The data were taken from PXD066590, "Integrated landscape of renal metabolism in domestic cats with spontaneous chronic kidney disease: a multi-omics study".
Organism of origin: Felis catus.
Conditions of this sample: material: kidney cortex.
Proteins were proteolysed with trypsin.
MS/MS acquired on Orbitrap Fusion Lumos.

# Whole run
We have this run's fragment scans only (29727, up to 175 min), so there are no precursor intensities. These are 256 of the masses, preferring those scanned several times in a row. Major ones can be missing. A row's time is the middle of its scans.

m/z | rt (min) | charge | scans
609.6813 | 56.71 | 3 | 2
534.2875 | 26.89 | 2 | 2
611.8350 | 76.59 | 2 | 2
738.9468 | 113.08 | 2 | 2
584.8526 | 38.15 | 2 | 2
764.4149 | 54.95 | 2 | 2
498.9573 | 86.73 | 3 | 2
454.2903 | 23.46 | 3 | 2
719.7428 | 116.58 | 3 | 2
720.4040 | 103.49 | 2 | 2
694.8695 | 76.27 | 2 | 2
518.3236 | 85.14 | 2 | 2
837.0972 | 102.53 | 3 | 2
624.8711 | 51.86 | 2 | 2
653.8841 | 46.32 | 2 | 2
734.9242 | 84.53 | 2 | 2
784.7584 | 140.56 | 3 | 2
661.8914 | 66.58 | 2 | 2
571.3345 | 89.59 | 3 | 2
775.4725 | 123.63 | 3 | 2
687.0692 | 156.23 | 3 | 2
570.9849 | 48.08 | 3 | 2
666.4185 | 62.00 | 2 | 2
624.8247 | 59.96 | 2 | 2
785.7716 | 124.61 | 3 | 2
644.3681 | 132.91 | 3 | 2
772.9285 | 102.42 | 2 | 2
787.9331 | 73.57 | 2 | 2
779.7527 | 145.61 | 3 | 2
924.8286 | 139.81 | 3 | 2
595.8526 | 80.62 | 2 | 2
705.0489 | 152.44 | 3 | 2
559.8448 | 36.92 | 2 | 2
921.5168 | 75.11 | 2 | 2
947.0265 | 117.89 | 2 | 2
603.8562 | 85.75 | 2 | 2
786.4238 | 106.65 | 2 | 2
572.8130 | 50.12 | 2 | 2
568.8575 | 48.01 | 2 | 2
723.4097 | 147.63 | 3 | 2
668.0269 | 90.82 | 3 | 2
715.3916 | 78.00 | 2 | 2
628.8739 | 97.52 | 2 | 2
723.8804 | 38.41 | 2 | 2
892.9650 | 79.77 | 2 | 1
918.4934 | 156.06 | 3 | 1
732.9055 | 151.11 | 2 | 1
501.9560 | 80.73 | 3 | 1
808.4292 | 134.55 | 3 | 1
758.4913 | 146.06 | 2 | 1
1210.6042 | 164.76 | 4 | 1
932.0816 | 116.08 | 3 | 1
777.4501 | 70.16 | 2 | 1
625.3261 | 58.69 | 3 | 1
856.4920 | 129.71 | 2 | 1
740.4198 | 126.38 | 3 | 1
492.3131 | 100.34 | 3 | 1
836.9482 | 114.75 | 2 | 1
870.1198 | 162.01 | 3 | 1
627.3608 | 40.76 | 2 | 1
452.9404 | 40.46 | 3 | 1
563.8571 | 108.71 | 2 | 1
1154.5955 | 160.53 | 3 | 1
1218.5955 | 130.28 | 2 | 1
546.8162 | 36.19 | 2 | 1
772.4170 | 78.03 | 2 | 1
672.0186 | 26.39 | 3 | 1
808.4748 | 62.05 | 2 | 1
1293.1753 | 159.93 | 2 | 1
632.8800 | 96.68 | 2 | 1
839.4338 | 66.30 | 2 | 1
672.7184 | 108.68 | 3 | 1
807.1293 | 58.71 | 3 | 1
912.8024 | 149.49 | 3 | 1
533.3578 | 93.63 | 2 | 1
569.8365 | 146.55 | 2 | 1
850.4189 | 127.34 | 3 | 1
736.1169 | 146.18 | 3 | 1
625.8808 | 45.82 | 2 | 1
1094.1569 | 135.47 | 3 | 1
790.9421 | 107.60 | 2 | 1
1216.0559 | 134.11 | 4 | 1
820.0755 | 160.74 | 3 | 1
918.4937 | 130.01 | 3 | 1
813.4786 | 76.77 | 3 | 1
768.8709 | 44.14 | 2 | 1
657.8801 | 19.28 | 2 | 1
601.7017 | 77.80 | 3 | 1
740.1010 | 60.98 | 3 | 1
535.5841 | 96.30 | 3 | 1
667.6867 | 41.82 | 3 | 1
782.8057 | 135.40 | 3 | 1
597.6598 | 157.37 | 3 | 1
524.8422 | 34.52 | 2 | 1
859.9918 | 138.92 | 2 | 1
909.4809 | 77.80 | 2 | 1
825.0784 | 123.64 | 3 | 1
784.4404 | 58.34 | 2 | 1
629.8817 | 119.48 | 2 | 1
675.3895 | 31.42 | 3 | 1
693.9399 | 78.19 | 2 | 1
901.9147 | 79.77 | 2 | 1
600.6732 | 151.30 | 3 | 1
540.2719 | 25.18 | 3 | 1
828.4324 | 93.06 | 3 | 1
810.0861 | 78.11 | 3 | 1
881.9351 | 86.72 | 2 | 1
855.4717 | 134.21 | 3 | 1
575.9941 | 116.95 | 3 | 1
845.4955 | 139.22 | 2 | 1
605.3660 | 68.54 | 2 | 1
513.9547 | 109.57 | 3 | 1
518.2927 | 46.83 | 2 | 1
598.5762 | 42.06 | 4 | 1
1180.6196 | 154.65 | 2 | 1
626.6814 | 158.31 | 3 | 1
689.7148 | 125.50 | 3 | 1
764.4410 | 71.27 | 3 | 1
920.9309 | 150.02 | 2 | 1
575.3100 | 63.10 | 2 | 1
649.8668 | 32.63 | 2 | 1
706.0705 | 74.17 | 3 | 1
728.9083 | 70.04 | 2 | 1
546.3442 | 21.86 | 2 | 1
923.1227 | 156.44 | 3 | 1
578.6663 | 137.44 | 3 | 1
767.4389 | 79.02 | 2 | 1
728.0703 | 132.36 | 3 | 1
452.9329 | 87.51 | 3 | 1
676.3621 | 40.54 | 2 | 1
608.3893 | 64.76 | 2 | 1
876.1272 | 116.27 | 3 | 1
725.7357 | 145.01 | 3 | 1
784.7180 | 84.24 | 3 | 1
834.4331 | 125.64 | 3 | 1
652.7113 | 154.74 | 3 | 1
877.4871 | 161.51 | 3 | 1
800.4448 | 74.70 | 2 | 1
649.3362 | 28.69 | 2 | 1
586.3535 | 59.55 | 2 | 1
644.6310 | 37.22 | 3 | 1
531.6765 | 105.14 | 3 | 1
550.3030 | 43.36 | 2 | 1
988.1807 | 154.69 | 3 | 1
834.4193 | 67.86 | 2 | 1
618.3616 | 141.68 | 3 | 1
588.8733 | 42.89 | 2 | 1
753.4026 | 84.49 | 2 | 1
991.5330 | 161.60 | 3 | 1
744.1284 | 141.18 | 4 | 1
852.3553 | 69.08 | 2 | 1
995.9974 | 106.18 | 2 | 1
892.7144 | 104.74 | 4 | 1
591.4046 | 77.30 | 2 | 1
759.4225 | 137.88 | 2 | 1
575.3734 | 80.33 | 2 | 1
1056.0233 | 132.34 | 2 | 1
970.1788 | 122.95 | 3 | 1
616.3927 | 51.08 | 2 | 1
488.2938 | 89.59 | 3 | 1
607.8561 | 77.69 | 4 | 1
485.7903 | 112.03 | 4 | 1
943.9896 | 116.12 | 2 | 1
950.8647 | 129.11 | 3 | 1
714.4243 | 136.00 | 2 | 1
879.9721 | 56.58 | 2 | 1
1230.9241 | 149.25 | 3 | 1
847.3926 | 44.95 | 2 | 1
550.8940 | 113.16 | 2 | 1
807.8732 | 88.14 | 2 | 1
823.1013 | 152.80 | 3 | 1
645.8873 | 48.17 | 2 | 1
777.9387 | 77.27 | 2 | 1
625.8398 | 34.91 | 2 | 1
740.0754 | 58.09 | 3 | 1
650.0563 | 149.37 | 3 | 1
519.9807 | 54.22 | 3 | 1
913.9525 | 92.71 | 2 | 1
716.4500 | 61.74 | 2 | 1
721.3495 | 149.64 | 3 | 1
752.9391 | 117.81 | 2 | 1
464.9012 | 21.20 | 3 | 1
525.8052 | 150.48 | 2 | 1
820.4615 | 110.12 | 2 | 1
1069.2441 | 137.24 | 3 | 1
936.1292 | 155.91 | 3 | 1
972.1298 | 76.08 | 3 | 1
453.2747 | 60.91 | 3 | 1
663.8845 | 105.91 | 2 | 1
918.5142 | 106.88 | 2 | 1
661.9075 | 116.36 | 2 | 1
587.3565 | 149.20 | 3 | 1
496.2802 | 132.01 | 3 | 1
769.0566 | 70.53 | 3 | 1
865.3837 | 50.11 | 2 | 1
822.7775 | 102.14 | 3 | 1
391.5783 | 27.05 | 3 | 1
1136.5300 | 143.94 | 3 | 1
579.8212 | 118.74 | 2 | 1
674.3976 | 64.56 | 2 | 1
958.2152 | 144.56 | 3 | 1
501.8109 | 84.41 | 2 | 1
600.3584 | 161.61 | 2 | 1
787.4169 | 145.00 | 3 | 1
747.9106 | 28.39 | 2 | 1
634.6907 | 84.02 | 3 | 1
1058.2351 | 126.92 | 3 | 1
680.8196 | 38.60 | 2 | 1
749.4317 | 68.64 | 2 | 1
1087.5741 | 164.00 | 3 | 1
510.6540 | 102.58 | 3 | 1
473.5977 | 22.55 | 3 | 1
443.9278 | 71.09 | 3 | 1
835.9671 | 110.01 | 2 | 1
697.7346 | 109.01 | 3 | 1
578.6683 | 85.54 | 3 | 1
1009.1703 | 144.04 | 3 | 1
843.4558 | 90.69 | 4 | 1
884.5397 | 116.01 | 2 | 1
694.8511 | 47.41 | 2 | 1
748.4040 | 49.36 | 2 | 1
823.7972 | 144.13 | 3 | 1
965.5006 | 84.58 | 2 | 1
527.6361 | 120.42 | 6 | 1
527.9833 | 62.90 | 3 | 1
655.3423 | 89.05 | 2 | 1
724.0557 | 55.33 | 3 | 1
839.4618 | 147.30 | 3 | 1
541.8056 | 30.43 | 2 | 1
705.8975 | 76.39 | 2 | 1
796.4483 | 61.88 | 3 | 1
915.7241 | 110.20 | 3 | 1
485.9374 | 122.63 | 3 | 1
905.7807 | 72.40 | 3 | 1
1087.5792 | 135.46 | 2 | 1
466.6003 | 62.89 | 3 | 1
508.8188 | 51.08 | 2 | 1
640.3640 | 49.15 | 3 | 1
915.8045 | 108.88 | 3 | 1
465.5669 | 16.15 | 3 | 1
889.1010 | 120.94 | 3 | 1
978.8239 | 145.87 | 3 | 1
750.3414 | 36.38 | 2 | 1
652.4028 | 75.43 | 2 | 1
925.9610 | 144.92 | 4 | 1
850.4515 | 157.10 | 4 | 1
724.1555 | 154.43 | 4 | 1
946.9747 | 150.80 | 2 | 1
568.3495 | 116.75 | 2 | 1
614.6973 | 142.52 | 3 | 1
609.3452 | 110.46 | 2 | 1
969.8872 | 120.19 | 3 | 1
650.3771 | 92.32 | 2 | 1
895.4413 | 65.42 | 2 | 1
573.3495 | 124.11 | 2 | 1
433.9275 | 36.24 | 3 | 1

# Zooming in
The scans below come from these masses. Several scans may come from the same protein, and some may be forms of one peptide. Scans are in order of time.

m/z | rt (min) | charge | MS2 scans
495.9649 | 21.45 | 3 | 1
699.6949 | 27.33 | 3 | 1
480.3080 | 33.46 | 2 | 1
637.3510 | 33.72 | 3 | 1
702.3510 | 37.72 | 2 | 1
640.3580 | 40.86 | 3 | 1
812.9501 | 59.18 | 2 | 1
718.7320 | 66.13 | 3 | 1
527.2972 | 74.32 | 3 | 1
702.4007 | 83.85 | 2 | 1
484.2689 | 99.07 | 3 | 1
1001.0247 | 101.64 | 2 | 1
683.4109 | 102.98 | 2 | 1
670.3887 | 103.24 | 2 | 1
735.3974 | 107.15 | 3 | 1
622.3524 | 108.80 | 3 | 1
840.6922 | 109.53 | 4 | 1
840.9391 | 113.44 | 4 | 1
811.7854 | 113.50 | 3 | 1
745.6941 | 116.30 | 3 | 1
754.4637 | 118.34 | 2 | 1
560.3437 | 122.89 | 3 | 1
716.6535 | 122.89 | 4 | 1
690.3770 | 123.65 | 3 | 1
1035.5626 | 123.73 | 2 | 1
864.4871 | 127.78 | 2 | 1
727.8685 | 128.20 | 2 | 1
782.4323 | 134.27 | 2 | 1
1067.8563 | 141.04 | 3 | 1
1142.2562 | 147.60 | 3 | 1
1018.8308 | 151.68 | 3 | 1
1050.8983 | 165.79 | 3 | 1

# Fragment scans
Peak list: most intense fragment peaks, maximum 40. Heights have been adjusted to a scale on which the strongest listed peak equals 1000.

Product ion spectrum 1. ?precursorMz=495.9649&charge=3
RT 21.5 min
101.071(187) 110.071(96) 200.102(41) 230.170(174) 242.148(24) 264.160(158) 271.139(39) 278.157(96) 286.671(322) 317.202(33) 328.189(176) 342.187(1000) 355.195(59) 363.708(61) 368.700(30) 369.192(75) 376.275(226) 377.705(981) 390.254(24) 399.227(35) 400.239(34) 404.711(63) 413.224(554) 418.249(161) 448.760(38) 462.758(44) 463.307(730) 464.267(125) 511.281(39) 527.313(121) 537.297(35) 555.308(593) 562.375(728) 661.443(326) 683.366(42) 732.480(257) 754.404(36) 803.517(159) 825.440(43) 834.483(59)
Interpretation: [TMT6plex]-STHQAAVVSK[TMT6plex], 99%
Source protein: Caldesmon 1 (CALD1, A0ABI7WW06)
Annotation:
imm(Q)	101.071
imm(H)	110.071
internal QA	200.102
cleaved tag	230.170
internal AAV	242.148
internal QAA	271.139
b3^2	278.157
b1	317.202
b4^2	342.187
b5-18^2	368.700
b5-17^2	369.192
y1	376.275
b5^2	377.705
a2	390.254
b2-18	400.239
b6-17^2	404.711
b6^2	413.224
b2	418.249
b7^2	462.758
y2	463.307
a3	527.313
b3-18	537.297
b3	555.308
y3	562.375
y4	661.443
b4	683.366
y5	732.480
b5	754.404
y6	803.517
b6	825.440

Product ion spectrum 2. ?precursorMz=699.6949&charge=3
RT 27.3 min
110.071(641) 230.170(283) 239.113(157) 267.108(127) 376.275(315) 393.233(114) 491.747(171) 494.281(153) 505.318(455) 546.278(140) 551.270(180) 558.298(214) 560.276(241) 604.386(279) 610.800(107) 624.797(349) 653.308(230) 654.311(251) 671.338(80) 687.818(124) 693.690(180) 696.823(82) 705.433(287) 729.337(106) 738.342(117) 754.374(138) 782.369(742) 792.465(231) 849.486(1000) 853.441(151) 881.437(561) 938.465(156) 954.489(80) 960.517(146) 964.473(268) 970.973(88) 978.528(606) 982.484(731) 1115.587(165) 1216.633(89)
Interpretation: [TMT6plex]-YTC[Carbamidomethyl]QVTHEGSTVEK[TMT6plex], 99%
Source protein: IgG lambda chain constant region (A0A291NH60)
Annotation:
imm(H)	110.071
cleaved tag	230.170
internal TH	239.113
internal HE	267.108
y1	376.275
b1	393.233
b2	494.281
y2	505.318
b7-18^2	551.270
y8^2	558.298
b7^2	560.276
y3	604.386
b8^2	624.797
b9^2	653.308
b3	654.311
b10-18^2	687.818
prec-18^3	693.690
b10^2	696.823
y4	705.433
b11-18^2	738.342
a4	754.374
b4	782.369
y5	792.465
y6	849.486
a5	853.441
b5	881.437
a6	954.489
y7-18	960.517
b6-18	964.473
y7	978.528
b6	982.484
y8	1115.587
y9	1216.633

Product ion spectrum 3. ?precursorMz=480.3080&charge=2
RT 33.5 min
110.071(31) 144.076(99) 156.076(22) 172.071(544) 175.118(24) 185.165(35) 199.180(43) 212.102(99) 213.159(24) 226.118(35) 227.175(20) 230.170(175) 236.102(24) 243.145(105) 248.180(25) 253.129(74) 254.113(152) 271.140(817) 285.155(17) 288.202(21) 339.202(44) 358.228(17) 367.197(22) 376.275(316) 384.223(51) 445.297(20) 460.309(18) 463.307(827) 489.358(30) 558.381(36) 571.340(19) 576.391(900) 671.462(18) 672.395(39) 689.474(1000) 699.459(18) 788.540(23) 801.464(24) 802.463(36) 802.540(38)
Interpretation: NGVILSK[TMT6plex], 98%
Source protein: Transgelin (TAGLN, A0ABI8ADB1)
Annotation:
a2	144.076
b2	172.071
internal VI-28	185.165
internal IL-28	199.180
internal VI	213.159
internal IL	227.175
cleaved tag	230.170
a3	243.145
b3-18	253.129
b3-17	254.113
b3	271.140
b4-17	367.197
y1	376.275
b4	384.223
y2-18	445.297
y2	463.307
y3-18	558.381
y3	576.391
y4-18	671.462
y4	689.474
y5	788.540

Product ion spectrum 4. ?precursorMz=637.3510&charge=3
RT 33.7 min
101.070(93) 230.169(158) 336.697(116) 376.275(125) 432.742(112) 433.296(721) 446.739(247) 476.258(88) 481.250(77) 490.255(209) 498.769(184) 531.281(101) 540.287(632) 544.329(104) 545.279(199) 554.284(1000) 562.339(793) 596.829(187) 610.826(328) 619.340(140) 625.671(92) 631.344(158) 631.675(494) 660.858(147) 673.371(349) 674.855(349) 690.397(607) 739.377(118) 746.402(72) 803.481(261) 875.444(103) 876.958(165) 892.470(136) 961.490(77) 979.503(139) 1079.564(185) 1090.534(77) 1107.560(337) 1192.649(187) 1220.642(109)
Interpretation: [TMT6plex]-REFTESQLQEGK[TMT6plex], 99%
Source protein: Transgelin (TAGLN, A0ABI8ADB1)
Annotation:
imm(Q)	101.070
cleaved tag	230.169
y4-18^2	336.697
y1	376.275
y2	433.296
b5^2	446.739
b6-18^2	481.250
b6^2	490.255
y3-18	544.329
b7-18^2	545.279
b7^2	554.284
y3	562.339
b8^2	610.826
prec-18^3	631.344
prec-17^3	631.675
y4-17	673.371
b9^2	674.855
y4	690.397
b10^2	739.377
b4-17	746.402
y5	803.481
b5-17	875.444
b5	892.470
b6-18	961.490
b6	979.503
a7	1079.564
b7-17	1090.534
b7	1107.560
a8	1192.649
b8	1220.642

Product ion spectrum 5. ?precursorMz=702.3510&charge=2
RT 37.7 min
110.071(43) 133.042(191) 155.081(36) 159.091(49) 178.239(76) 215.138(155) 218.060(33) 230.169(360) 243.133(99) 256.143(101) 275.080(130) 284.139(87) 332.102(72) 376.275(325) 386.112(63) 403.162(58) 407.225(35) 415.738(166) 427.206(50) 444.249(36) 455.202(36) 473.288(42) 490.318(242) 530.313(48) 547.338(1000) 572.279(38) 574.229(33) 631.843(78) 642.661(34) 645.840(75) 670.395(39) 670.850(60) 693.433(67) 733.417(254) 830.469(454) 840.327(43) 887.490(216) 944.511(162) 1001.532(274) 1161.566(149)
Interpretation: [Acetyl]-M[Oxidation]NRPNENNK[TMT6plex], 45%
Source protein: Uncharacterized protein (A0ABI8AEL1), if the peptide is right
Annotation:
cleaved tag	230.169
y1	376.275
y2-17	473.288
y2	490.318
y4	733.417
y6	944.511

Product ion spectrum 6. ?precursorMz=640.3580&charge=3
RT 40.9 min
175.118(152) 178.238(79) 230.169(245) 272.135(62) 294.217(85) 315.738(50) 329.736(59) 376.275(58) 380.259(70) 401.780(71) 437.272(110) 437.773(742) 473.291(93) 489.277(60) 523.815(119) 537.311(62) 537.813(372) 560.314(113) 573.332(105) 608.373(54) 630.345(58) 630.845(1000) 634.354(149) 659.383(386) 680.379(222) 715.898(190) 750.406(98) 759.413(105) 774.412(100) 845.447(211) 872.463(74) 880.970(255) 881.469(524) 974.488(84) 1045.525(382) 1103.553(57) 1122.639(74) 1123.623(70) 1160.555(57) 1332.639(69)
Interpretation: [TMT6plex]-K[TMT6plex]ATDAEADVASLNR, 99%
Source protein: Tropomyosin 2 (TPM2, A0ABI7X2V9)
Annotation:
y1	175.118
cleaved tag	230.169
y2-17	272.135
b1^2	294.217
b2^2	329.736
b3^2	380.259
b4^2	437.773
b5^2	473.291
y4	489.277
b6^2	537.813
y5	560.314
b7^2	573.332
b8^2	630.845
prec-18^3	634.354
y6	659.383
b9^2	680.379
b10^2	715.898
b11-18^2	750.406
b11^2	759.413
y7	774.412
y8	845.447
y9	974.488
y10	1045.525
y11	1160.555
y13	1332.639

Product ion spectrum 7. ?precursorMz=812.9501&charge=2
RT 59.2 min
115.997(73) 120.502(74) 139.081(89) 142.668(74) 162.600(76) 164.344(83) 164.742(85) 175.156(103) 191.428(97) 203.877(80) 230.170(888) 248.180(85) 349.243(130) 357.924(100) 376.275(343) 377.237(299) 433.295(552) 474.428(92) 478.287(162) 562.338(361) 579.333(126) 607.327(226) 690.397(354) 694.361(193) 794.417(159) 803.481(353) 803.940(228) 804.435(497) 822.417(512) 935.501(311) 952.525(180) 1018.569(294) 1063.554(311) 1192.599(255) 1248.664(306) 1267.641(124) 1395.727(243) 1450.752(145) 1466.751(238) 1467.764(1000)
Compared with scan 4, this peptide measures about 285.15 Da lighter. Recurring here: scan 4's y1, y2, y3, y4 and y5. Moved by the same mass: that scan's b5 to 607.327 (b3 here), b6 to 694.361 (b4 here), b7 to 822.417 (b5 here), b8 to 935.501 (b6 here).
Interpretation: [TMT6plex]-FTESQLQEGK[TMT6plex], 99%
Source protein: Transgelin (TAGLN, A0ABI8ADB1)
Annotation:
cleaved tag	230.170
a1	349.243
y1	376.275
b1	377.237
y2	433.295
b2	478.287
y3	562.338
a3	579.333
b3	607.327
y4	690.397
b4	694.361
a5	794.417
y5	803.481
prec-18^2	803.940
prec-17^2	804.435
b5	822.417
b6	935.501
y7	1018.569
b7	1063.554
b8	1192.599
y9	1248.664

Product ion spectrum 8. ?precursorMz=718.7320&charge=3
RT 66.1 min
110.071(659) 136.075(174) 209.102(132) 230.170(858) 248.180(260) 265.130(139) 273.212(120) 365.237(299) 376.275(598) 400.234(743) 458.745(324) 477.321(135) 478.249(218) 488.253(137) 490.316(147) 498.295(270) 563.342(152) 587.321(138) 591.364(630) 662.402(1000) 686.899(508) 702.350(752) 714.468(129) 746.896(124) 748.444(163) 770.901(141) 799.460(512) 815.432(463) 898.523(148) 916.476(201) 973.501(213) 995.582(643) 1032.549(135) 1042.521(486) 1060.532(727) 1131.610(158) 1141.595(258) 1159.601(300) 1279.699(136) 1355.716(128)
Interpretation: [TMT6plex]-EEVDLTGSVPVHANTK[TMT6plex], 99%
Source protein: leucine--tRNA ligase (LARS2, A0ABI8AK45)
Annotation:
imm(H)	110.071
internal HA	209.102
cleaved tag	230.170
y1	376.275
y5^2	400.234
y2	477.321
b2	488.253
y7^2	498.295
b3	587.321
y3	591.364
y4	662.402
b4	702.350
b12^2	746.896
y5	799.460
b5	815.432
y6	898.523
b6	916.476
b7	973.501
y7	995.582
b8-18	1042.521
b8	1060.532
a9	1131.610
b9-18	1141.595
b9	1159.601
b11	1355.716

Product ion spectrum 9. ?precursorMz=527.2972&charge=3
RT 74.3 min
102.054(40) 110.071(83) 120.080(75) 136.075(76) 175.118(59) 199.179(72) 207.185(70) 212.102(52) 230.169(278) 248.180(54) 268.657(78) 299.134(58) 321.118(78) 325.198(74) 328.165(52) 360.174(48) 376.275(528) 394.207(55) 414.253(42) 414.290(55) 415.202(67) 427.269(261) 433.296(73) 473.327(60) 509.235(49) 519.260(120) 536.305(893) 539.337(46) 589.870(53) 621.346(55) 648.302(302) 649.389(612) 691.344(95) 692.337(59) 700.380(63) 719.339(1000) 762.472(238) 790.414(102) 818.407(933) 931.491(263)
Interpretation: [TMT6plex]-SSDEAVILC[Carbamidomethyl]K[TMT6plex], 99%
Source protein: 26S proteasome non-ATPase regulatory subunit 13 (PSMD13, A0ABI7W4U7)
Annotation:
imm(E)	102.054
cleaved tag	230.169
y2^2	268.657
y3^2	325.198
y1	376.275
b3	519.260
y2	536.305
b4	648.302
y3	649.389
a5	691.344
b5	719.339
y4	762.472
a6	790.414
b6	818.407
b7	931.491

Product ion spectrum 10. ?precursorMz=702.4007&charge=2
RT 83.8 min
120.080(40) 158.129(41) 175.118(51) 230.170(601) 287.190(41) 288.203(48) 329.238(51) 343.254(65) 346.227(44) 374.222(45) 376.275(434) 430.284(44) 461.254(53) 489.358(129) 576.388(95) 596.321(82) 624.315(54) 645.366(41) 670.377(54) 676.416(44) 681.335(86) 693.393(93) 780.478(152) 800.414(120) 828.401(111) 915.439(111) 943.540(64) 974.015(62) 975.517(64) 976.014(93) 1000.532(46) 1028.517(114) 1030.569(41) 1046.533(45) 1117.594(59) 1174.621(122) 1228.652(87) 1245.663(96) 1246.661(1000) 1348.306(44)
Interpretation: [TMT6plex]-GSSYGFSLK[TMT6plex], 99%
Source protein: PDZ domain-containing protein (PDZK1, A0ABI7ZKX1)
Annotation:
imm(F)	120.080
cleaved tag	230.170
b1	287.190
a2	346.227
b2	374.222
y1	376.275
b3	461.254
y2	489.358
y3	576.388
a4	596.321
b4	624.315
b5	681.335
prec-18^2	693.393
y5	780.478
a6	800.414
b6	828.401
b7	915.439
y6	943.540
b8	1028.517
y7	1030.569
y8	1117.594

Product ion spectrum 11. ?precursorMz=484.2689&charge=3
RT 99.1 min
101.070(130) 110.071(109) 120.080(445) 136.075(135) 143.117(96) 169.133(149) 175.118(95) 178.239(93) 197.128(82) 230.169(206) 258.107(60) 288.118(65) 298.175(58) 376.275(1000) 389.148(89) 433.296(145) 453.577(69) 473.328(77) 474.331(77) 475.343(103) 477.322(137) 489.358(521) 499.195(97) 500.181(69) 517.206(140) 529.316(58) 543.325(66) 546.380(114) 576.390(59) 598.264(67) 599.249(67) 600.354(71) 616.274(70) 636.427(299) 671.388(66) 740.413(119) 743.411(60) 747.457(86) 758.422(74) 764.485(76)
Interpretation: QMEQVAQFLK[TMT6plex], 99%
Source protein: Transgelin (TAGLN, A0ABI8ADB1)
Annotation:
a1	101.070
imm(F)	120.080
cleaved tag	230.169
internal EQ	258.107
y1	376.275
b3	389.148
y2	489.358
b4-18	499.195
b4-17	500.181
b4	517.206
b5-18	598.264
b5-17	599.249
b5	616.274
y3	636.427
y4-17	747.457
y4	764.485

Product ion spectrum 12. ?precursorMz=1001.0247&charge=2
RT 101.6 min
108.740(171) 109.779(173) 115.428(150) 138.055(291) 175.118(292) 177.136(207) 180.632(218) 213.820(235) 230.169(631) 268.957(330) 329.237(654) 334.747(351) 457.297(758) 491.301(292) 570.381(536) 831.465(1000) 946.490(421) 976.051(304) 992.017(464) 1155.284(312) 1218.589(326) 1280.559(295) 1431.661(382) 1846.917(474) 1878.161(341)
Interpretation: [TMT6plex]-VAGLGPSEDDAGGLASTVR, 90%
Source protein: Cytoskeleton associated protein 4 (CKAP4, A0ABI7ZVG0)
Annotation:
y1	175.118
cleaved tag	230.169
b1	329.237
b3	457.297
b4	570.381
y9	831.465
y10	946.490
prec-18^2	992.017
y15	1431.661

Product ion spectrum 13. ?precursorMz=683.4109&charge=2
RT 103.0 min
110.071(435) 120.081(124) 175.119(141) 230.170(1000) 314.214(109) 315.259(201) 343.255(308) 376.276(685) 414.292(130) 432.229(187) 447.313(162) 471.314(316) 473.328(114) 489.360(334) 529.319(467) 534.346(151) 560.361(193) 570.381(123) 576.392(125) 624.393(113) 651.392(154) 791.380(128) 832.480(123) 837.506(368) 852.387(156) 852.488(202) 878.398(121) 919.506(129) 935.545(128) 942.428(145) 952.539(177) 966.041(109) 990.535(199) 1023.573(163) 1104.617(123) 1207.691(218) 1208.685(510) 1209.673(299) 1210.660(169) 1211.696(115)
Interpretation: [TMT6plex]-LADFGVSAK[TMT6plex], 99%
Source protein: non-specific serine/threonine protein kinase (SLK, A0ABI7VZE5)
Annotation:
imm(F)	120.081
cleaved tag	230.170
a1	315.259
b1	343.255
y1	376.276
b2	414.292
y2	447.313
b3	529.319
y3	534.346
b6	832.480
y6	837.506
b7	919.506
y7	952.539
y8	1023.573

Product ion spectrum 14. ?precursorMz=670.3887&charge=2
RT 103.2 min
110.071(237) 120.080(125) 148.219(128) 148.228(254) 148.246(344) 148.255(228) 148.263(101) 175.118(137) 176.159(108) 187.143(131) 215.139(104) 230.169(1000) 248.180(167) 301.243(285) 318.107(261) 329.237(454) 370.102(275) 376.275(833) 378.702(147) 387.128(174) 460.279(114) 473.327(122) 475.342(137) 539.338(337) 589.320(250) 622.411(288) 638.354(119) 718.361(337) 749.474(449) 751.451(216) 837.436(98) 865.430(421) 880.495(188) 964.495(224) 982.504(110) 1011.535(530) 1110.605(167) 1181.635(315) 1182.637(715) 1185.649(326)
Interpretation: [TMT6plex]-VMEEFVK[TMT6plex], 99%
Source protein: LIM and cysteine rich domains 1 (LMCD1, A0ABI7VXJ9)
Annotation:
imm(F)	120.080
cleaved tag	230.169
a1	301.243
b1	329.237
y1	376.275
b2	460.279
y2	475.342
b3	589.320
y3	622.411
b4	718.361
y4	751.451
a5	837.436
b5	865.430
y5	880.495
b6	964.495
y6	1011.535

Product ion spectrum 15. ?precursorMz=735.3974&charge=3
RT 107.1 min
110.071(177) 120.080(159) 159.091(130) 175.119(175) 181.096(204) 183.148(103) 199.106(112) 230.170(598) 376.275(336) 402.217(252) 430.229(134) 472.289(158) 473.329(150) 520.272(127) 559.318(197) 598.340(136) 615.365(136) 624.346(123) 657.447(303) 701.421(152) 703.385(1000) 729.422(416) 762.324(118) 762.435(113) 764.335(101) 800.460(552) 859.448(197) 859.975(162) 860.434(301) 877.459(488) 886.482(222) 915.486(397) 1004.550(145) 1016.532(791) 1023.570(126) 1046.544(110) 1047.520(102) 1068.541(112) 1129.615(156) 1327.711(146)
Interpretation: QK[TMT6plex]EFDPTITDAGLSLPSR, 99%
Source protein: Caldesmon 1 (CALD1, A0ABI7WW06)
Annotation:
imm(F)	120.080
y1	175.119
internal PT-18	181.096
internal PT	199.106
cleaved tag	230.170
b5-18^2	430.229
y4	472.289
y5	559.318
b3-17	598.340
b3	615.365
y7	729.422
b4	762.435
y8	800.460
b5-18	859.448
b5-17	860.434
b5	877.459
y9	915.486
y10	1016.532
y11	1129.615
y13	1327.711

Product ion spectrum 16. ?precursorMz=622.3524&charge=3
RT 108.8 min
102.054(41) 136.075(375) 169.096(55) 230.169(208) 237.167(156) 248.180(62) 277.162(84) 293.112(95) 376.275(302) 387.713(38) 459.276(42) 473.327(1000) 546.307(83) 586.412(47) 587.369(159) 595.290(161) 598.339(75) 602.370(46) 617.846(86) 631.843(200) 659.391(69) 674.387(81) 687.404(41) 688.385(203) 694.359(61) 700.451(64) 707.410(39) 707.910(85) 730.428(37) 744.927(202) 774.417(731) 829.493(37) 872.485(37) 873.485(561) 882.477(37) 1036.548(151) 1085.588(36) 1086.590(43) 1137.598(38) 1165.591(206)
Interpretation: [TMT6plex]-TQSLDVYELNPK[TMT6plex], 99%
Source protein: Acid ceramidase (ASAH1, A0ABI7WUS1)
Annotation:
imm(E)	102.054
imm(Y)	136.075
cleaved tag	230.169
y2^2	237.167
internal YE	293.112
y1	376.275
b2	459.276
y2	473.327
b3	546.307
y3	587.369
b4	659.391
y4	700.451
b5	774.417
y5	829.493
b6	873.485
b7	1036.548
a8	1137.598
b8	1165.591

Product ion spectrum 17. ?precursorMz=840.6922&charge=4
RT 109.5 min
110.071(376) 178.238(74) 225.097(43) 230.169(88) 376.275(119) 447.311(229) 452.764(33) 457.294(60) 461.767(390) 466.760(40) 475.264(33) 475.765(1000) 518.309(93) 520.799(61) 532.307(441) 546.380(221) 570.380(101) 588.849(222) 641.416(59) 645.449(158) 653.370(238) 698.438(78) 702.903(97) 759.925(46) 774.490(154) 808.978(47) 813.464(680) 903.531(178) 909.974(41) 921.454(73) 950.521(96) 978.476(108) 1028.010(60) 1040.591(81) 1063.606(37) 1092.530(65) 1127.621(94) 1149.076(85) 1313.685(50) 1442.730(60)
Interpretation: [TMT6plex]-AGVLAGDHLIEVNGENVEDASHEEVVAK[TMT6plex], 99%
Source protein: PDZ domain-containing protein (PDZK1, A0ABI7ZKX1)
Annotation:
imm(H)	110.071
internal SH	225.097
cleaved tag	230.169
y1	376.275
y2	447.311
b3	457.294
b8-18^2	466.760
b8^2	475.765
y7^2	520.799
b9^2	532.307
y3	546.380
b4	570.380
b10^2	588.849
b5	641.416
y4	645.449
b11^2	653.370
b6	698.438
b12^2	702.903
b13^2	759.925
y5	774.490
b7	813.464
y6	903.531
b16^2	909.974
y15^2	921.454
b8	950.521
y16^2	978.476
y17^2	1028.010
y7	1040.591
b9	1063.606
y18^2	1092.530
y8	1127.621
y19^2	1149.076
y10	1313.685
y11	1442.730

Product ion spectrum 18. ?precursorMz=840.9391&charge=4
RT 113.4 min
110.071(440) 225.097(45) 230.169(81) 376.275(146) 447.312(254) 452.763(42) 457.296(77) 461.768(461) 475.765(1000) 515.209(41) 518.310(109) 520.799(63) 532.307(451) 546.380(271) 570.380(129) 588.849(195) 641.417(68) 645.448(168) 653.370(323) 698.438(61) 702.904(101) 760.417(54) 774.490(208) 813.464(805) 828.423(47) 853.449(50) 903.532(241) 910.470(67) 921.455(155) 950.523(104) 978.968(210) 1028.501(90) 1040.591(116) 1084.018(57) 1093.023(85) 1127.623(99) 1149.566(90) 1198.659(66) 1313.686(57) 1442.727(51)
Relative to scan 17, the neutral mass is about 0.99 Da heavier. Recurring here: that scan's y5, y6, y7, y7^2, y8, y10, y11 and y15^2. Moved by the same mass, divided by the ion's charge: scan 17's b13^2 to 760.417, b16^2 to 910.470, y16^2 to 978.968, y17^2 to 1028.501, y18^2 to 1093.023.
Interpretation: [TMT6plex]-AGVLAGDHLIEVN[Deamidated]GENVEDASHEEVVAK[TMT6plex], 99%
Source protein: PDZ domain-containing protein (PDZK1, A0ABI7ZKX1)
Annotation:
imm(H)	110.071
internal SH	225.097
cleaved tag	230.169
y1	376.275
y2	447.312
b3	457.296
b8^2	475.765
y7^2	520.799
b9^2	532.307
y3	546.380
b4	570.380
b10^2	588.849
b5	641.417
y4	645.448
b11^2	653.370
b6	698.438
b12^2	702.904
b13^2	760.417
y5	774.490
b7	813.464
y13^2	828.423
b15^2	853.449
y6	903.532
b16^2	910.470
y15^2	921.455
b8	950.523
y16^2	978.968
y17^2	1028.501
y7	1040.591
y18-18^2	1084.018
y18^2	1093.023
y8	1127.623
y19^2	1149.566
y9	1198.659
y10	1313.686
y11	1442.727

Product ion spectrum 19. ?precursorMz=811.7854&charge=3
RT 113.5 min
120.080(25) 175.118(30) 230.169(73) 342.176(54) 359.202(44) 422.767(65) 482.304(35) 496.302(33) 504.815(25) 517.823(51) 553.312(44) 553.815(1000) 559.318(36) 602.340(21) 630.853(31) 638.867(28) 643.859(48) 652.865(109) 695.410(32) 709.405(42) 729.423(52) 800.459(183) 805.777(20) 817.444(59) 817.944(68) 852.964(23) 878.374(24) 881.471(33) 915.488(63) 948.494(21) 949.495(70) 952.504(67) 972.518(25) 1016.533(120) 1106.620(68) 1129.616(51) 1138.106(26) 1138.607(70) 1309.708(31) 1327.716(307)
Relative to scan 15, this peptide measures about 229.16 Da heavier. Shared peaks include scan 15's y1, y5, y7, y8, y9, y10, y11 and y13. Moved by the same mass: scan 15's b5 to 1106.620.
Interpretation: [TMT6plex]-QK[TMT6plex]EFDPTITDAGLSLPSR, 99%
Source protein: Caldesmon 1 (CALD1, A0ABI7WW06)
Annotation:
imm(F)	120.080
y1	175.118
cleaved tag	230.169
y3-17	342.176
y3	359.202
b3^2	422.767
b4^2	496.302
b5^2	553.815
y5	559.318
b6^2	602.340
b7-18^2	643.859
b7^2	652.865
b8^2	709.405
y7	729.423
y8	800.459
prec-18^3	805.777
b10^2	817.444
b10^2+i	817.944
b11^2	852.964
b12^2	881.471
y9	915.488
b14-18^2	972.518
y10	1016.533
b5	1106.620
y11	1129.616
y13-18	1309.708
y13	1327.716

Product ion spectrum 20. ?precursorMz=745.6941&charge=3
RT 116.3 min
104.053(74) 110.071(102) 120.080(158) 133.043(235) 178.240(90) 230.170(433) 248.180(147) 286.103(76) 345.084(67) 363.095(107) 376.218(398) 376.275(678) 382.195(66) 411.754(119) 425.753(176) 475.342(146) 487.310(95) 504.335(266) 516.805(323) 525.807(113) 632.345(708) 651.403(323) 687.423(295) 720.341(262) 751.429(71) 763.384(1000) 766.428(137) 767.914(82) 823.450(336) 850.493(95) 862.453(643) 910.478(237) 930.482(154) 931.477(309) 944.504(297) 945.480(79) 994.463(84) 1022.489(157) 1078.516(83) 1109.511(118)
Interpretation: [TMT6plex]-SLSDMVC[Carbamidomethyl]SDTSGDFQK[TMT6plex], 99%
Source protein: Annexin (ANXA13, A0ABI7YC11)
Annotation:
imm(M)	104.053
imm(F)	120.080
imm(C(cam))	133.043
cleaved tag	230.170
internal C[Carbamidomethyl]SD-18	345.084
internal C[Carbamidomethyl]SD	363.095
y1	376.275
y2-17	487.310
y2	504.335
b4	632.345
y3	651.403
b5	763.384
y4	766.428
y5	823.450
b6	862.453
y6	910.478
b7	1022.489
b8	1109.511
Probable second peptide in the scan: [TMT6plex]-VHLGDVISIQPC[Carbamidomethyl]PDVK[TMT6plex]/3 at m/z 745.76, with y2 475.342, y4 687.423, b5 751.429, b6 850.493, y6 944.504

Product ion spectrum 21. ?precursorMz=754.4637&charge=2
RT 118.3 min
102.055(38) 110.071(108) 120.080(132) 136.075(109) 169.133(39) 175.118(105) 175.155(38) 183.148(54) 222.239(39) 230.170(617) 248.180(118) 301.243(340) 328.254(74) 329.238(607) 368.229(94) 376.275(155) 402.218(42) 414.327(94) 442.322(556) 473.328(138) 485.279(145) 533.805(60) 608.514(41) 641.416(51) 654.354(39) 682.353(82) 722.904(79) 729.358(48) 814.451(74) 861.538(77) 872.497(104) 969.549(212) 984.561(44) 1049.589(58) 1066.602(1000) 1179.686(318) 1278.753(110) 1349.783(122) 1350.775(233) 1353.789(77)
Interpretation: [TMT6plex]-VLPPPAGYVPIR, 99%
Source protein: Splicing factor 3b subunit 1 (SF3B1, A0ABI7YAB4)
Annotation:
imm(Y)	136.075
y1	175.118
cleaved tag	230.170
a1	301.243
b1	329.238
y3-17	368.229
a2	414.327
b2	442.322
y9^2	485.279
y10^2	533.805
b7	861.538
y8	872.497
y9	969.549
y10	1066.602
y11	1179.686

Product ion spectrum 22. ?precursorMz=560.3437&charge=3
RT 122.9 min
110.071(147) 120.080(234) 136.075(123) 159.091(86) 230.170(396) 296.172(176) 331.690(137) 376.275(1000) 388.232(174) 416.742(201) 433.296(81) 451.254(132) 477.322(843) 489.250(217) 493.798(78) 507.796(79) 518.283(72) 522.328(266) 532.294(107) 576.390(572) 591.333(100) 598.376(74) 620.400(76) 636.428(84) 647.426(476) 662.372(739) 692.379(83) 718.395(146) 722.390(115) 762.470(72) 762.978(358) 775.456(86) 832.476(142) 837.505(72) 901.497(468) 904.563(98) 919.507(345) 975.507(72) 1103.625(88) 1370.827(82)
Interpretation: [TMT6plex]-TLM[Oxidation]ALGSLAVTK[TMT6plex], 99%
Source protein: Transgelin (TAGLN, A0ABI8ADB1)
Annotation:
cleaved tag	230.170
y1	376.275
y2	477.322
y3	576.390
b3	591.333
b4-64	598.376
y4	647.426
b4	662.372
b5	775.456
b6	832.476
b7-18	901.497
y7	904.563
b7	919.507
b9	1103.625

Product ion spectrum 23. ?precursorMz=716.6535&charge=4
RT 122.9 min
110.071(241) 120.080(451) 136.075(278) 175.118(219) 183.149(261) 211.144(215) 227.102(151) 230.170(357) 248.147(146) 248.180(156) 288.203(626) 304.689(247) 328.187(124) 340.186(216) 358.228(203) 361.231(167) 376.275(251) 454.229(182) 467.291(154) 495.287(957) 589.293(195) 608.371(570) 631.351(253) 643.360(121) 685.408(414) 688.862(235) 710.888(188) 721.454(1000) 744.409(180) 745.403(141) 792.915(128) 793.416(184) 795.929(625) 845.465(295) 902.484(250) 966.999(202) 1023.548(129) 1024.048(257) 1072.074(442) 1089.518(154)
Interpretation: [TMT6plex]-QHIIPLENVTIDSIK[TMT6plex]DEGDLR, 99%
Source protein: Pleckstrin homology and FYVE domain containing 2 (PLEKHF2, A0ABI7YQ71)
Annotation:
imm(H)	110.071
y1	175.118
internal IP-28	183.149
internal IP	211.144
cleaved tag	230.170
b2^2	248.147
y2	288.203
b3^2	304.689
internal PLE	340.186
b1	358.228
b4^2	361.231
internal PLEN	454.229
a2	467.291
b2	495.287
y5	589.293
b3	608.371
y9^2	631.351
y10^2	688.862
b4	721.454
y11^2	745.403
y12^2	795.929
b13^2	845.465
y14^2	902.484
y15^2	966.999
y16^2	1023.548
y16^2+i	1024.048
y17^2	1072.074

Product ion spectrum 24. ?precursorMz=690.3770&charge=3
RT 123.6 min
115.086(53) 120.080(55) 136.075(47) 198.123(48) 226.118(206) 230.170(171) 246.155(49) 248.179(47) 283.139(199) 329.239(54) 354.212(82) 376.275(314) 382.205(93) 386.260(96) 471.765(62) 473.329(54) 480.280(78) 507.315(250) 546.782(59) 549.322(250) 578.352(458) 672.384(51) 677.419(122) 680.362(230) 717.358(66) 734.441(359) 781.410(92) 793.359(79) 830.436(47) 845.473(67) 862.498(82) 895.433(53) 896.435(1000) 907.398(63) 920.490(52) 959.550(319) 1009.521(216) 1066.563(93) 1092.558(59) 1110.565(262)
Interpretation: [TMT6plex]-GVYMTDITPQGVAMK[TMT6plex], 99%
Source protein: PDZ domain-containing protein (PDZK1, A0ABI7ZKX1)
Annotation:
imm(Y)	136.075
internal PQ-28	198.123
internal PQ	226.118
cleaved tag	230.170
internal PQG	283.139
y1	376.275
internal PQGV	382.205
b2	386.260
y7-17^2	471.765
y7^2	480.280
y2	507.315
b3	549.322
y3	578.352
y4	677.419
b4	680.362
y5	734.441
b5	781.410
y6-17	845.473
y6	862.498
b6	896.435
y7	959.550
b7	1009.521
b8-18	1092.558
b8	1110.565

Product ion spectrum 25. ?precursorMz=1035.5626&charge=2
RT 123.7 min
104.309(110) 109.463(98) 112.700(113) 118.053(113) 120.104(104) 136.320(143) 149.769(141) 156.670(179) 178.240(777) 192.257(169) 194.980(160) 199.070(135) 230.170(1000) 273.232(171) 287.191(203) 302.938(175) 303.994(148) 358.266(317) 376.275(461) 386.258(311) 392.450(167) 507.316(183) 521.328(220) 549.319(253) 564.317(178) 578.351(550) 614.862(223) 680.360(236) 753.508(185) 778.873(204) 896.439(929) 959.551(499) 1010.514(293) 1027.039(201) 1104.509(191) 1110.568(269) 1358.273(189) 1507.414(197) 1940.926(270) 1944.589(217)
Interpretation: [TMT6plex]-GVYMTDITPQGVAMK[TMT6plex] with an M+1 precursor, 99%
Source protein: PDZ domain-containing protein (PDZK1, A0ABI7ZKX1)
Annotation:
cleaved tag	230.170
b1	287.191
a2	358.266
y1	376.275
b2	386.258
y2	507.316
a3	521.328
b3	549.319
y3	578.351
b4	680.360
b6	896.439
y7	959.551
b8	1110.568

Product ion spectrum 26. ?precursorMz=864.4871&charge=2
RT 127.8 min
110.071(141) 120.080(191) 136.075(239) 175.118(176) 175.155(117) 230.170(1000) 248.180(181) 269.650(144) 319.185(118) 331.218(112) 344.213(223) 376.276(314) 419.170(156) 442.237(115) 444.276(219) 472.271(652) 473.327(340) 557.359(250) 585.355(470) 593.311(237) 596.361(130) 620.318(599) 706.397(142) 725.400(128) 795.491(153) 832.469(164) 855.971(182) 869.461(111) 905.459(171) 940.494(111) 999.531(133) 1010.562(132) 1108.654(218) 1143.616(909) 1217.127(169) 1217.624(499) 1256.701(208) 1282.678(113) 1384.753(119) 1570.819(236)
Interpretation: [TMT6plex]-NQLPLVVDAIC[Carbamidomethyl]TR, 99%
Source protein: Ankyrin repeat and FYVE domain containing 1 (ANKFY1, A0ABI7XGR6)
Annotation:
y1	175.118
cleaved tag	230.170
b1	344.213
y3-17	419.170
a2	444.276
b2	472.271
a3	557.359
b3	585.355
y5	620.318
b5	795.491
prec-17^2	855.971
b8	1108.654
y10	1143.616
y11	1256.701
y12	1384.753

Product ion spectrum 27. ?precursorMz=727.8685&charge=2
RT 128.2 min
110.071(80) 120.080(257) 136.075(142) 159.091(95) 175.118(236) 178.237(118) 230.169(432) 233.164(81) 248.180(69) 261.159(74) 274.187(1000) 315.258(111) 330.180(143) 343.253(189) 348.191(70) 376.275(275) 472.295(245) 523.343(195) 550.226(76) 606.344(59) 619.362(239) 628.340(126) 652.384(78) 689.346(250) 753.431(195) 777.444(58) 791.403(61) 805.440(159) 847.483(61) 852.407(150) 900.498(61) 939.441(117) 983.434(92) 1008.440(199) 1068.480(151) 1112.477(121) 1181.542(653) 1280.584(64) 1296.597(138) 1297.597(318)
Interpretation: [TMT6plex]-LEFWC[Carbamidomethyl]TDVR, 99%
Source protein: 26S proteasome non-ATPase regulatory subunit 13 (PSMD13, A0ABI7W4U7)
Annotation:
imm(F)	120.080
imm(W)	159.091
y1	175.118
cleaved tag	230.169
y2	274.187
a1	315.258
b1	343.253
b2	472.295
b3	619.362
a4	777.444
b4	805.440
y7	983.434
y8	1112.477
b7	1181.542
Probable second peptide in the scan: [TMT6plex]-LC[Carbamidomethyl]ADYSENTFTEFK[TMT6plex]/3 at m/z 728.36, with y1 376.275, y2 523.343, y3 652.384, b4 689.346, y4 753.431, b5 852.407, y5 900.498, b6 939.441, b7 1068.480

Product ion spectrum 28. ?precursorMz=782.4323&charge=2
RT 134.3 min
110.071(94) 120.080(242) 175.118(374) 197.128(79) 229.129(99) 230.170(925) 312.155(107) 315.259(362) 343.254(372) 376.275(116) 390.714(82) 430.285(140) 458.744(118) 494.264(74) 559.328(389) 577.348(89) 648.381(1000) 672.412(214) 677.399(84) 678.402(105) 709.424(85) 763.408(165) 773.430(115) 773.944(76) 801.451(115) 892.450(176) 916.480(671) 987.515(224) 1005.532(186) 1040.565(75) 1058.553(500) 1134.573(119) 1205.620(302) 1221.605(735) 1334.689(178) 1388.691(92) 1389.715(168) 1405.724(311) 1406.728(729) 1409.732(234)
Interpretation: [TMT6plex]-ISEIEDAAFLAR, 99%
Source protein: Erlin (ERLIN2, A0ABI7ZYQ8)
Annotation:
imm(F)	120.080
y1	175.118
y2-17	229.129
cleaved tag	230.170
a1	315.259
b1	343.254
b2	430.285
y9-18^2	494.264
b3	559.328
y5	577.348
y6	648.381
b4	672.412
y7	763.408
prec-18^2	773.430
b5	801.451
y8	892.450
b6	916.480
b7	987.515
y9	1005.532
b8	1058.553
y10	1134.573
b9	1205.620
y11	1221.605

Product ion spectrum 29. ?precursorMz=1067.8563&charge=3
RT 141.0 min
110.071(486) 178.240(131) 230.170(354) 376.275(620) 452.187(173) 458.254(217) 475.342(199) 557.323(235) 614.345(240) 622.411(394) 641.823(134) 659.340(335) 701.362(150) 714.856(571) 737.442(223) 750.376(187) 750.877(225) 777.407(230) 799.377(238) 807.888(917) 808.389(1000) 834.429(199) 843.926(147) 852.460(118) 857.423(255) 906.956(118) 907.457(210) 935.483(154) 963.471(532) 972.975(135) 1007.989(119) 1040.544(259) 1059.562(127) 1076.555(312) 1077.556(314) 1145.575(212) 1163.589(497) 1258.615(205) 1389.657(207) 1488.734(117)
Interpretation: [TMT6plex]-GGNVGYGELSHQADVVMSMSTDDFVK[TMT6plex], 75%
Annotation:
imm(H)	110.071
cleaved tag	230.170
y1	376.275
internal HQAD	452.187
b3	458.254
y2	475.342
b4	557.323
b5	614.345
y3	622.411
b11-18^2	641.823
b12^2	714.856
y4	737.442
b13^2	750.376
b13^2+i	750.877
b6	777.407
b14-17^2	799.377
b14^2	807.888
b14^2+i	808.389
b7	834.429
y5	852.460
b15^2	857.423
b16^2	906.956
b16^2+i	907.457
a8	935.483
b8	963.471
y7	1040.544
b9	1076.555
b9+i	1077.556
b10-18	1145.575
b10	1163.589
y9	1258.615
y10	1389.657
y11	1488.734

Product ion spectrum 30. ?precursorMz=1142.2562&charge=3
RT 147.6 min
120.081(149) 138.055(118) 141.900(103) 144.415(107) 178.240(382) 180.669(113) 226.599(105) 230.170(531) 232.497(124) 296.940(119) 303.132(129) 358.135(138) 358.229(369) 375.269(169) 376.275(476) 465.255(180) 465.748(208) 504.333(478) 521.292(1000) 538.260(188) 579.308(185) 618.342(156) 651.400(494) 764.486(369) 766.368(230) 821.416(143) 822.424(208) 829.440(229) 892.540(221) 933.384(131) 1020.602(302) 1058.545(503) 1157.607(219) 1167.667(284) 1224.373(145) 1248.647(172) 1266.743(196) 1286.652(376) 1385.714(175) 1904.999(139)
Interpretation: not identified

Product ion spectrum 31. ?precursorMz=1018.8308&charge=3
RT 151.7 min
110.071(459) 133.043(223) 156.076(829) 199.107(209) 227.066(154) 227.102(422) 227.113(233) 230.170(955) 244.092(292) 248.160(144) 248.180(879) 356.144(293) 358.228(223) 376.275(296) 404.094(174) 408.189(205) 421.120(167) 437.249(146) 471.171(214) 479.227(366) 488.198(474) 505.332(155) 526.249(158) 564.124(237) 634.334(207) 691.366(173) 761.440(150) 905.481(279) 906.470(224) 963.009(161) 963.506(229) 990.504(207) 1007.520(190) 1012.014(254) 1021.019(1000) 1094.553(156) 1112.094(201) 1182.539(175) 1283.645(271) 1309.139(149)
Interpretation: [TMT6plex]-QFEGLADK[TMT6plex]LSFDDDPLEADPEEN with an M+2 precursor, 90%
Source protein: Erlin (ERLIN2, A0ABI7ZYQ8)
Annotation:
cleaved tag	230.170
y2-18	244.092
internal PEE	356.144
b1	358.228
y4-17	471.171
y4	488.198
internal PLEAD	526.249
b3	634.334
b4	691.366
b12^2	905.481
b13^2	963.009
b13^2+i	963.506
b7	990.504
b14-17^2	1012.014

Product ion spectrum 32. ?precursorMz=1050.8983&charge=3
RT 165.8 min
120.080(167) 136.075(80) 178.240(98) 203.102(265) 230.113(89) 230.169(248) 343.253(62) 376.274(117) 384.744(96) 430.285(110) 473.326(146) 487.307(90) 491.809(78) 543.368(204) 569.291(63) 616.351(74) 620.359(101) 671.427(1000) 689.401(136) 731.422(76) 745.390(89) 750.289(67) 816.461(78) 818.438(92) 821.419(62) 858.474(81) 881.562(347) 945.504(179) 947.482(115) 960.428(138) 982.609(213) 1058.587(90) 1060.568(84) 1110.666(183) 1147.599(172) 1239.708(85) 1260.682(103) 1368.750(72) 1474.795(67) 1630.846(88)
Interpretation: [TMT6plex]-LSIQPLTQEEFDFILSLEEK[TMT6plex]EPS, 99%
Source protein: Thymocyte nuclear protein 1 (THYN1, A0ABI7XBA0)
Annotation:
imm(F)	120.080
y2	203.102
internal TQ	230.113
cleaved tag	230.169
b1	343.253
b2	430.285
internal EK[TMT6plex]	487.307
b3	543.368
internal PLTQE	569.291
internal EEK[TMT6plex]	616.351
b4	671.427
y4	689.401
internal EEK[TMT6plex]E	745.390
y5	818.438
b6	881.562
y6	947.482
b7	982.609
y7	1060.568
b8	1110.666
y8	1147.599
b9	1239.708
y9	1260.682
b10	1368.750
b21^2	1474.795
b12	1630.846

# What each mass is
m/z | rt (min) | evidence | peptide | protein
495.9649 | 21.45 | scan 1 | [TMT6plex]-STHQAAVVSK[TMT6plex] | CALD1
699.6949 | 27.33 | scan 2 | [TMT6plex]-YTC[Carbamidomethyl]QVTHEGSTVEK[TMT6plex] | IgG lambda chain constant region (A0A291NH60)
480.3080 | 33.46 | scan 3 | NGVILSK[TMT6plex] | TAGLN
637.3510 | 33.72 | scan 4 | [TMT6plex]-REFTESQLQEGK[TMT6plex] | TAGLN
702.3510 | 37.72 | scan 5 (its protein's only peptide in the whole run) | [Acetyl]-M[Oxidation]NRPNENNK[TMT6plex] (only a guess) | Uncharacterized protein (A0ABI8AEL1), if the peptide is right (rests on one peptide)
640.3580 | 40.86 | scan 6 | [TMT6plex]-K[TMT6plex]ATDAEADVASLNR | TPM2
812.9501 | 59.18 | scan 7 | [TMT6plex]-FTESQLQEGK[TMT6plex] | TAGLN
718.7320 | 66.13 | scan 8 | [TMT6plex]-EEVDLTGSVPVHANTK[TMT6plex] | LARS2
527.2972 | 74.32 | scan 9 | [TMT6plex]-SSDEAVILC[Carbamidomethyl]K[TMT6plex] | PSMD13
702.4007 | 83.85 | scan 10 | [TMT6plex]-GSSYGFSLK[TMT6plex] | PDZK1
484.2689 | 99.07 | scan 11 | QMEQVAQFLK[TMT6plex] | TAGLN
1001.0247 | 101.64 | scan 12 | [TMT6plex]-VAGLGPSEDDAGGLASTVR | CKAP4
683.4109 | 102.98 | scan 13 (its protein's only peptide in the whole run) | [TMT6plex]-LADFGVSAK[TMT6plex] | SLK (rests on one peptide)
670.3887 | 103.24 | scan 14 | [TMT6plex]-VMEEFVK[TMT6plex] | LMCD1
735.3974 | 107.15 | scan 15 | QK[TMT6plex]EFDPTITDAGLSLPSR | CALD1
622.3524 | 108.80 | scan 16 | [TMT6plex]-TQSLDVYELNPK[TMT6plex] | ASAH1
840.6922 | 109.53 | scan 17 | [TMT6plex]-AGVLAGDHLIEVNGENVEDASHEEVVAK[TMT6plex] | PDZK1
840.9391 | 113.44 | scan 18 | [TMT6plex]-AGVLAGDHLIEVN[Deamidated]GENVEDASHEEVVAK[TMT6plex] | PDZK1
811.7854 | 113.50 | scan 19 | [TMT6plex]-QK[TMT6plex]EFDPTITDAGLSLPSR | CALD1
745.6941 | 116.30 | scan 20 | [TMT6plex]-SLSDMVC[Carbamidomethyl]SDTSGDFQK[TMT6plex] | ANXA13
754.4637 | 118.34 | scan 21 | [TMT6plex]-VLPPPAGYVPIR | SF3B1
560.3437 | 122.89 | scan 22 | [TMT6plex]-TLM[Oxidation]ALGSLAVTK[TMT6plex] | TAGLN
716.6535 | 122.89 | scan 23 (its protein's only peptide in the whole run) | [TMT6plex]-QHIIPLENVTIDSIK[TMT6plex]DEGDLR | PLEKHF2 (rests on one peptide)
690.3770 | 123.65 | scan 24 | [TMT6plex]-GVYMTDITPQGVAMK[TMT6plex] | PDZK1
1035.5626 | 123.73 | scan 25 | [TMT6plex]-GVYMTDITPQGVAMK[TMT6plex] with an M+1 precursor | PDZK1
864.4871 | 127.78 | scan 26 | [TMT6plex]-NQLPLVVDAIC[Carbamidomethyl]TR | ANKFY1
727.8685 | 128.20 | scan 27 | [TMT6plex]-LEFWC[Carbamidomethyl]TDVR | PSMD13
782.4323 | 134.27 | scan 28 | [TMT6plex]-ISEIEDAAFLAR | ERLIN2
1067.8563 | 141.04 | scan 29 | [TMT6plex]-GGNVGYGELSHQADVVMSMSTDDFVK[TMT6plex] (uncertain) | -
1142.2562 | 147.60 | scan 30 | unknown | -
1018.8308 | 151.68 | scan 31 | [TMT6plex]-QFEGLADK[TMT6plex]LSFDDDPLEADPEEN with an M+2 precursor | ERLIN2
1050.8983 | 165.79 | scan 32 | [TMT6plex]-LSIQPLTQEEFDFILSLEEK[TMT6plex]EPS | THYN1

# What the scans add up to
- Scans 1, 15 and 19: 2 peptides of Caldesmon 1 (CALD1, A0ABI7WW06). These scans cover residues 118-135 and 617-626 of its 786 residues.
- Scans 3, 4, 7, 11 and 22: 5 peptides of Transgelin (TAGLN, A0ABI8ADB1). These scans cover residues 87-93, 119-128, 158-169 and 190-201 of its 230 residues.
- Scans 9 and 27: 2 peptides of 26S proteasome non-ATPase regulatory subunit 13 (PSMD13, A0ABI7W4U7). These scans cover residues 106-115 and 353-361 of its 376 residues.
- Scans 10, 17, 18, 24 and 25: 3 peptides of PDZ domain-containing protein (PDZK1, A0ABI7ZKX1). These scans cover residues 217-225 and 232-274 of its 592 residues.
- Scans 28 and 31: 2 peptides of Erlin (ERLIN2, A0ABI7ZYQ8). These scans cover residues 248-259 and 321-343 of its 343 residues.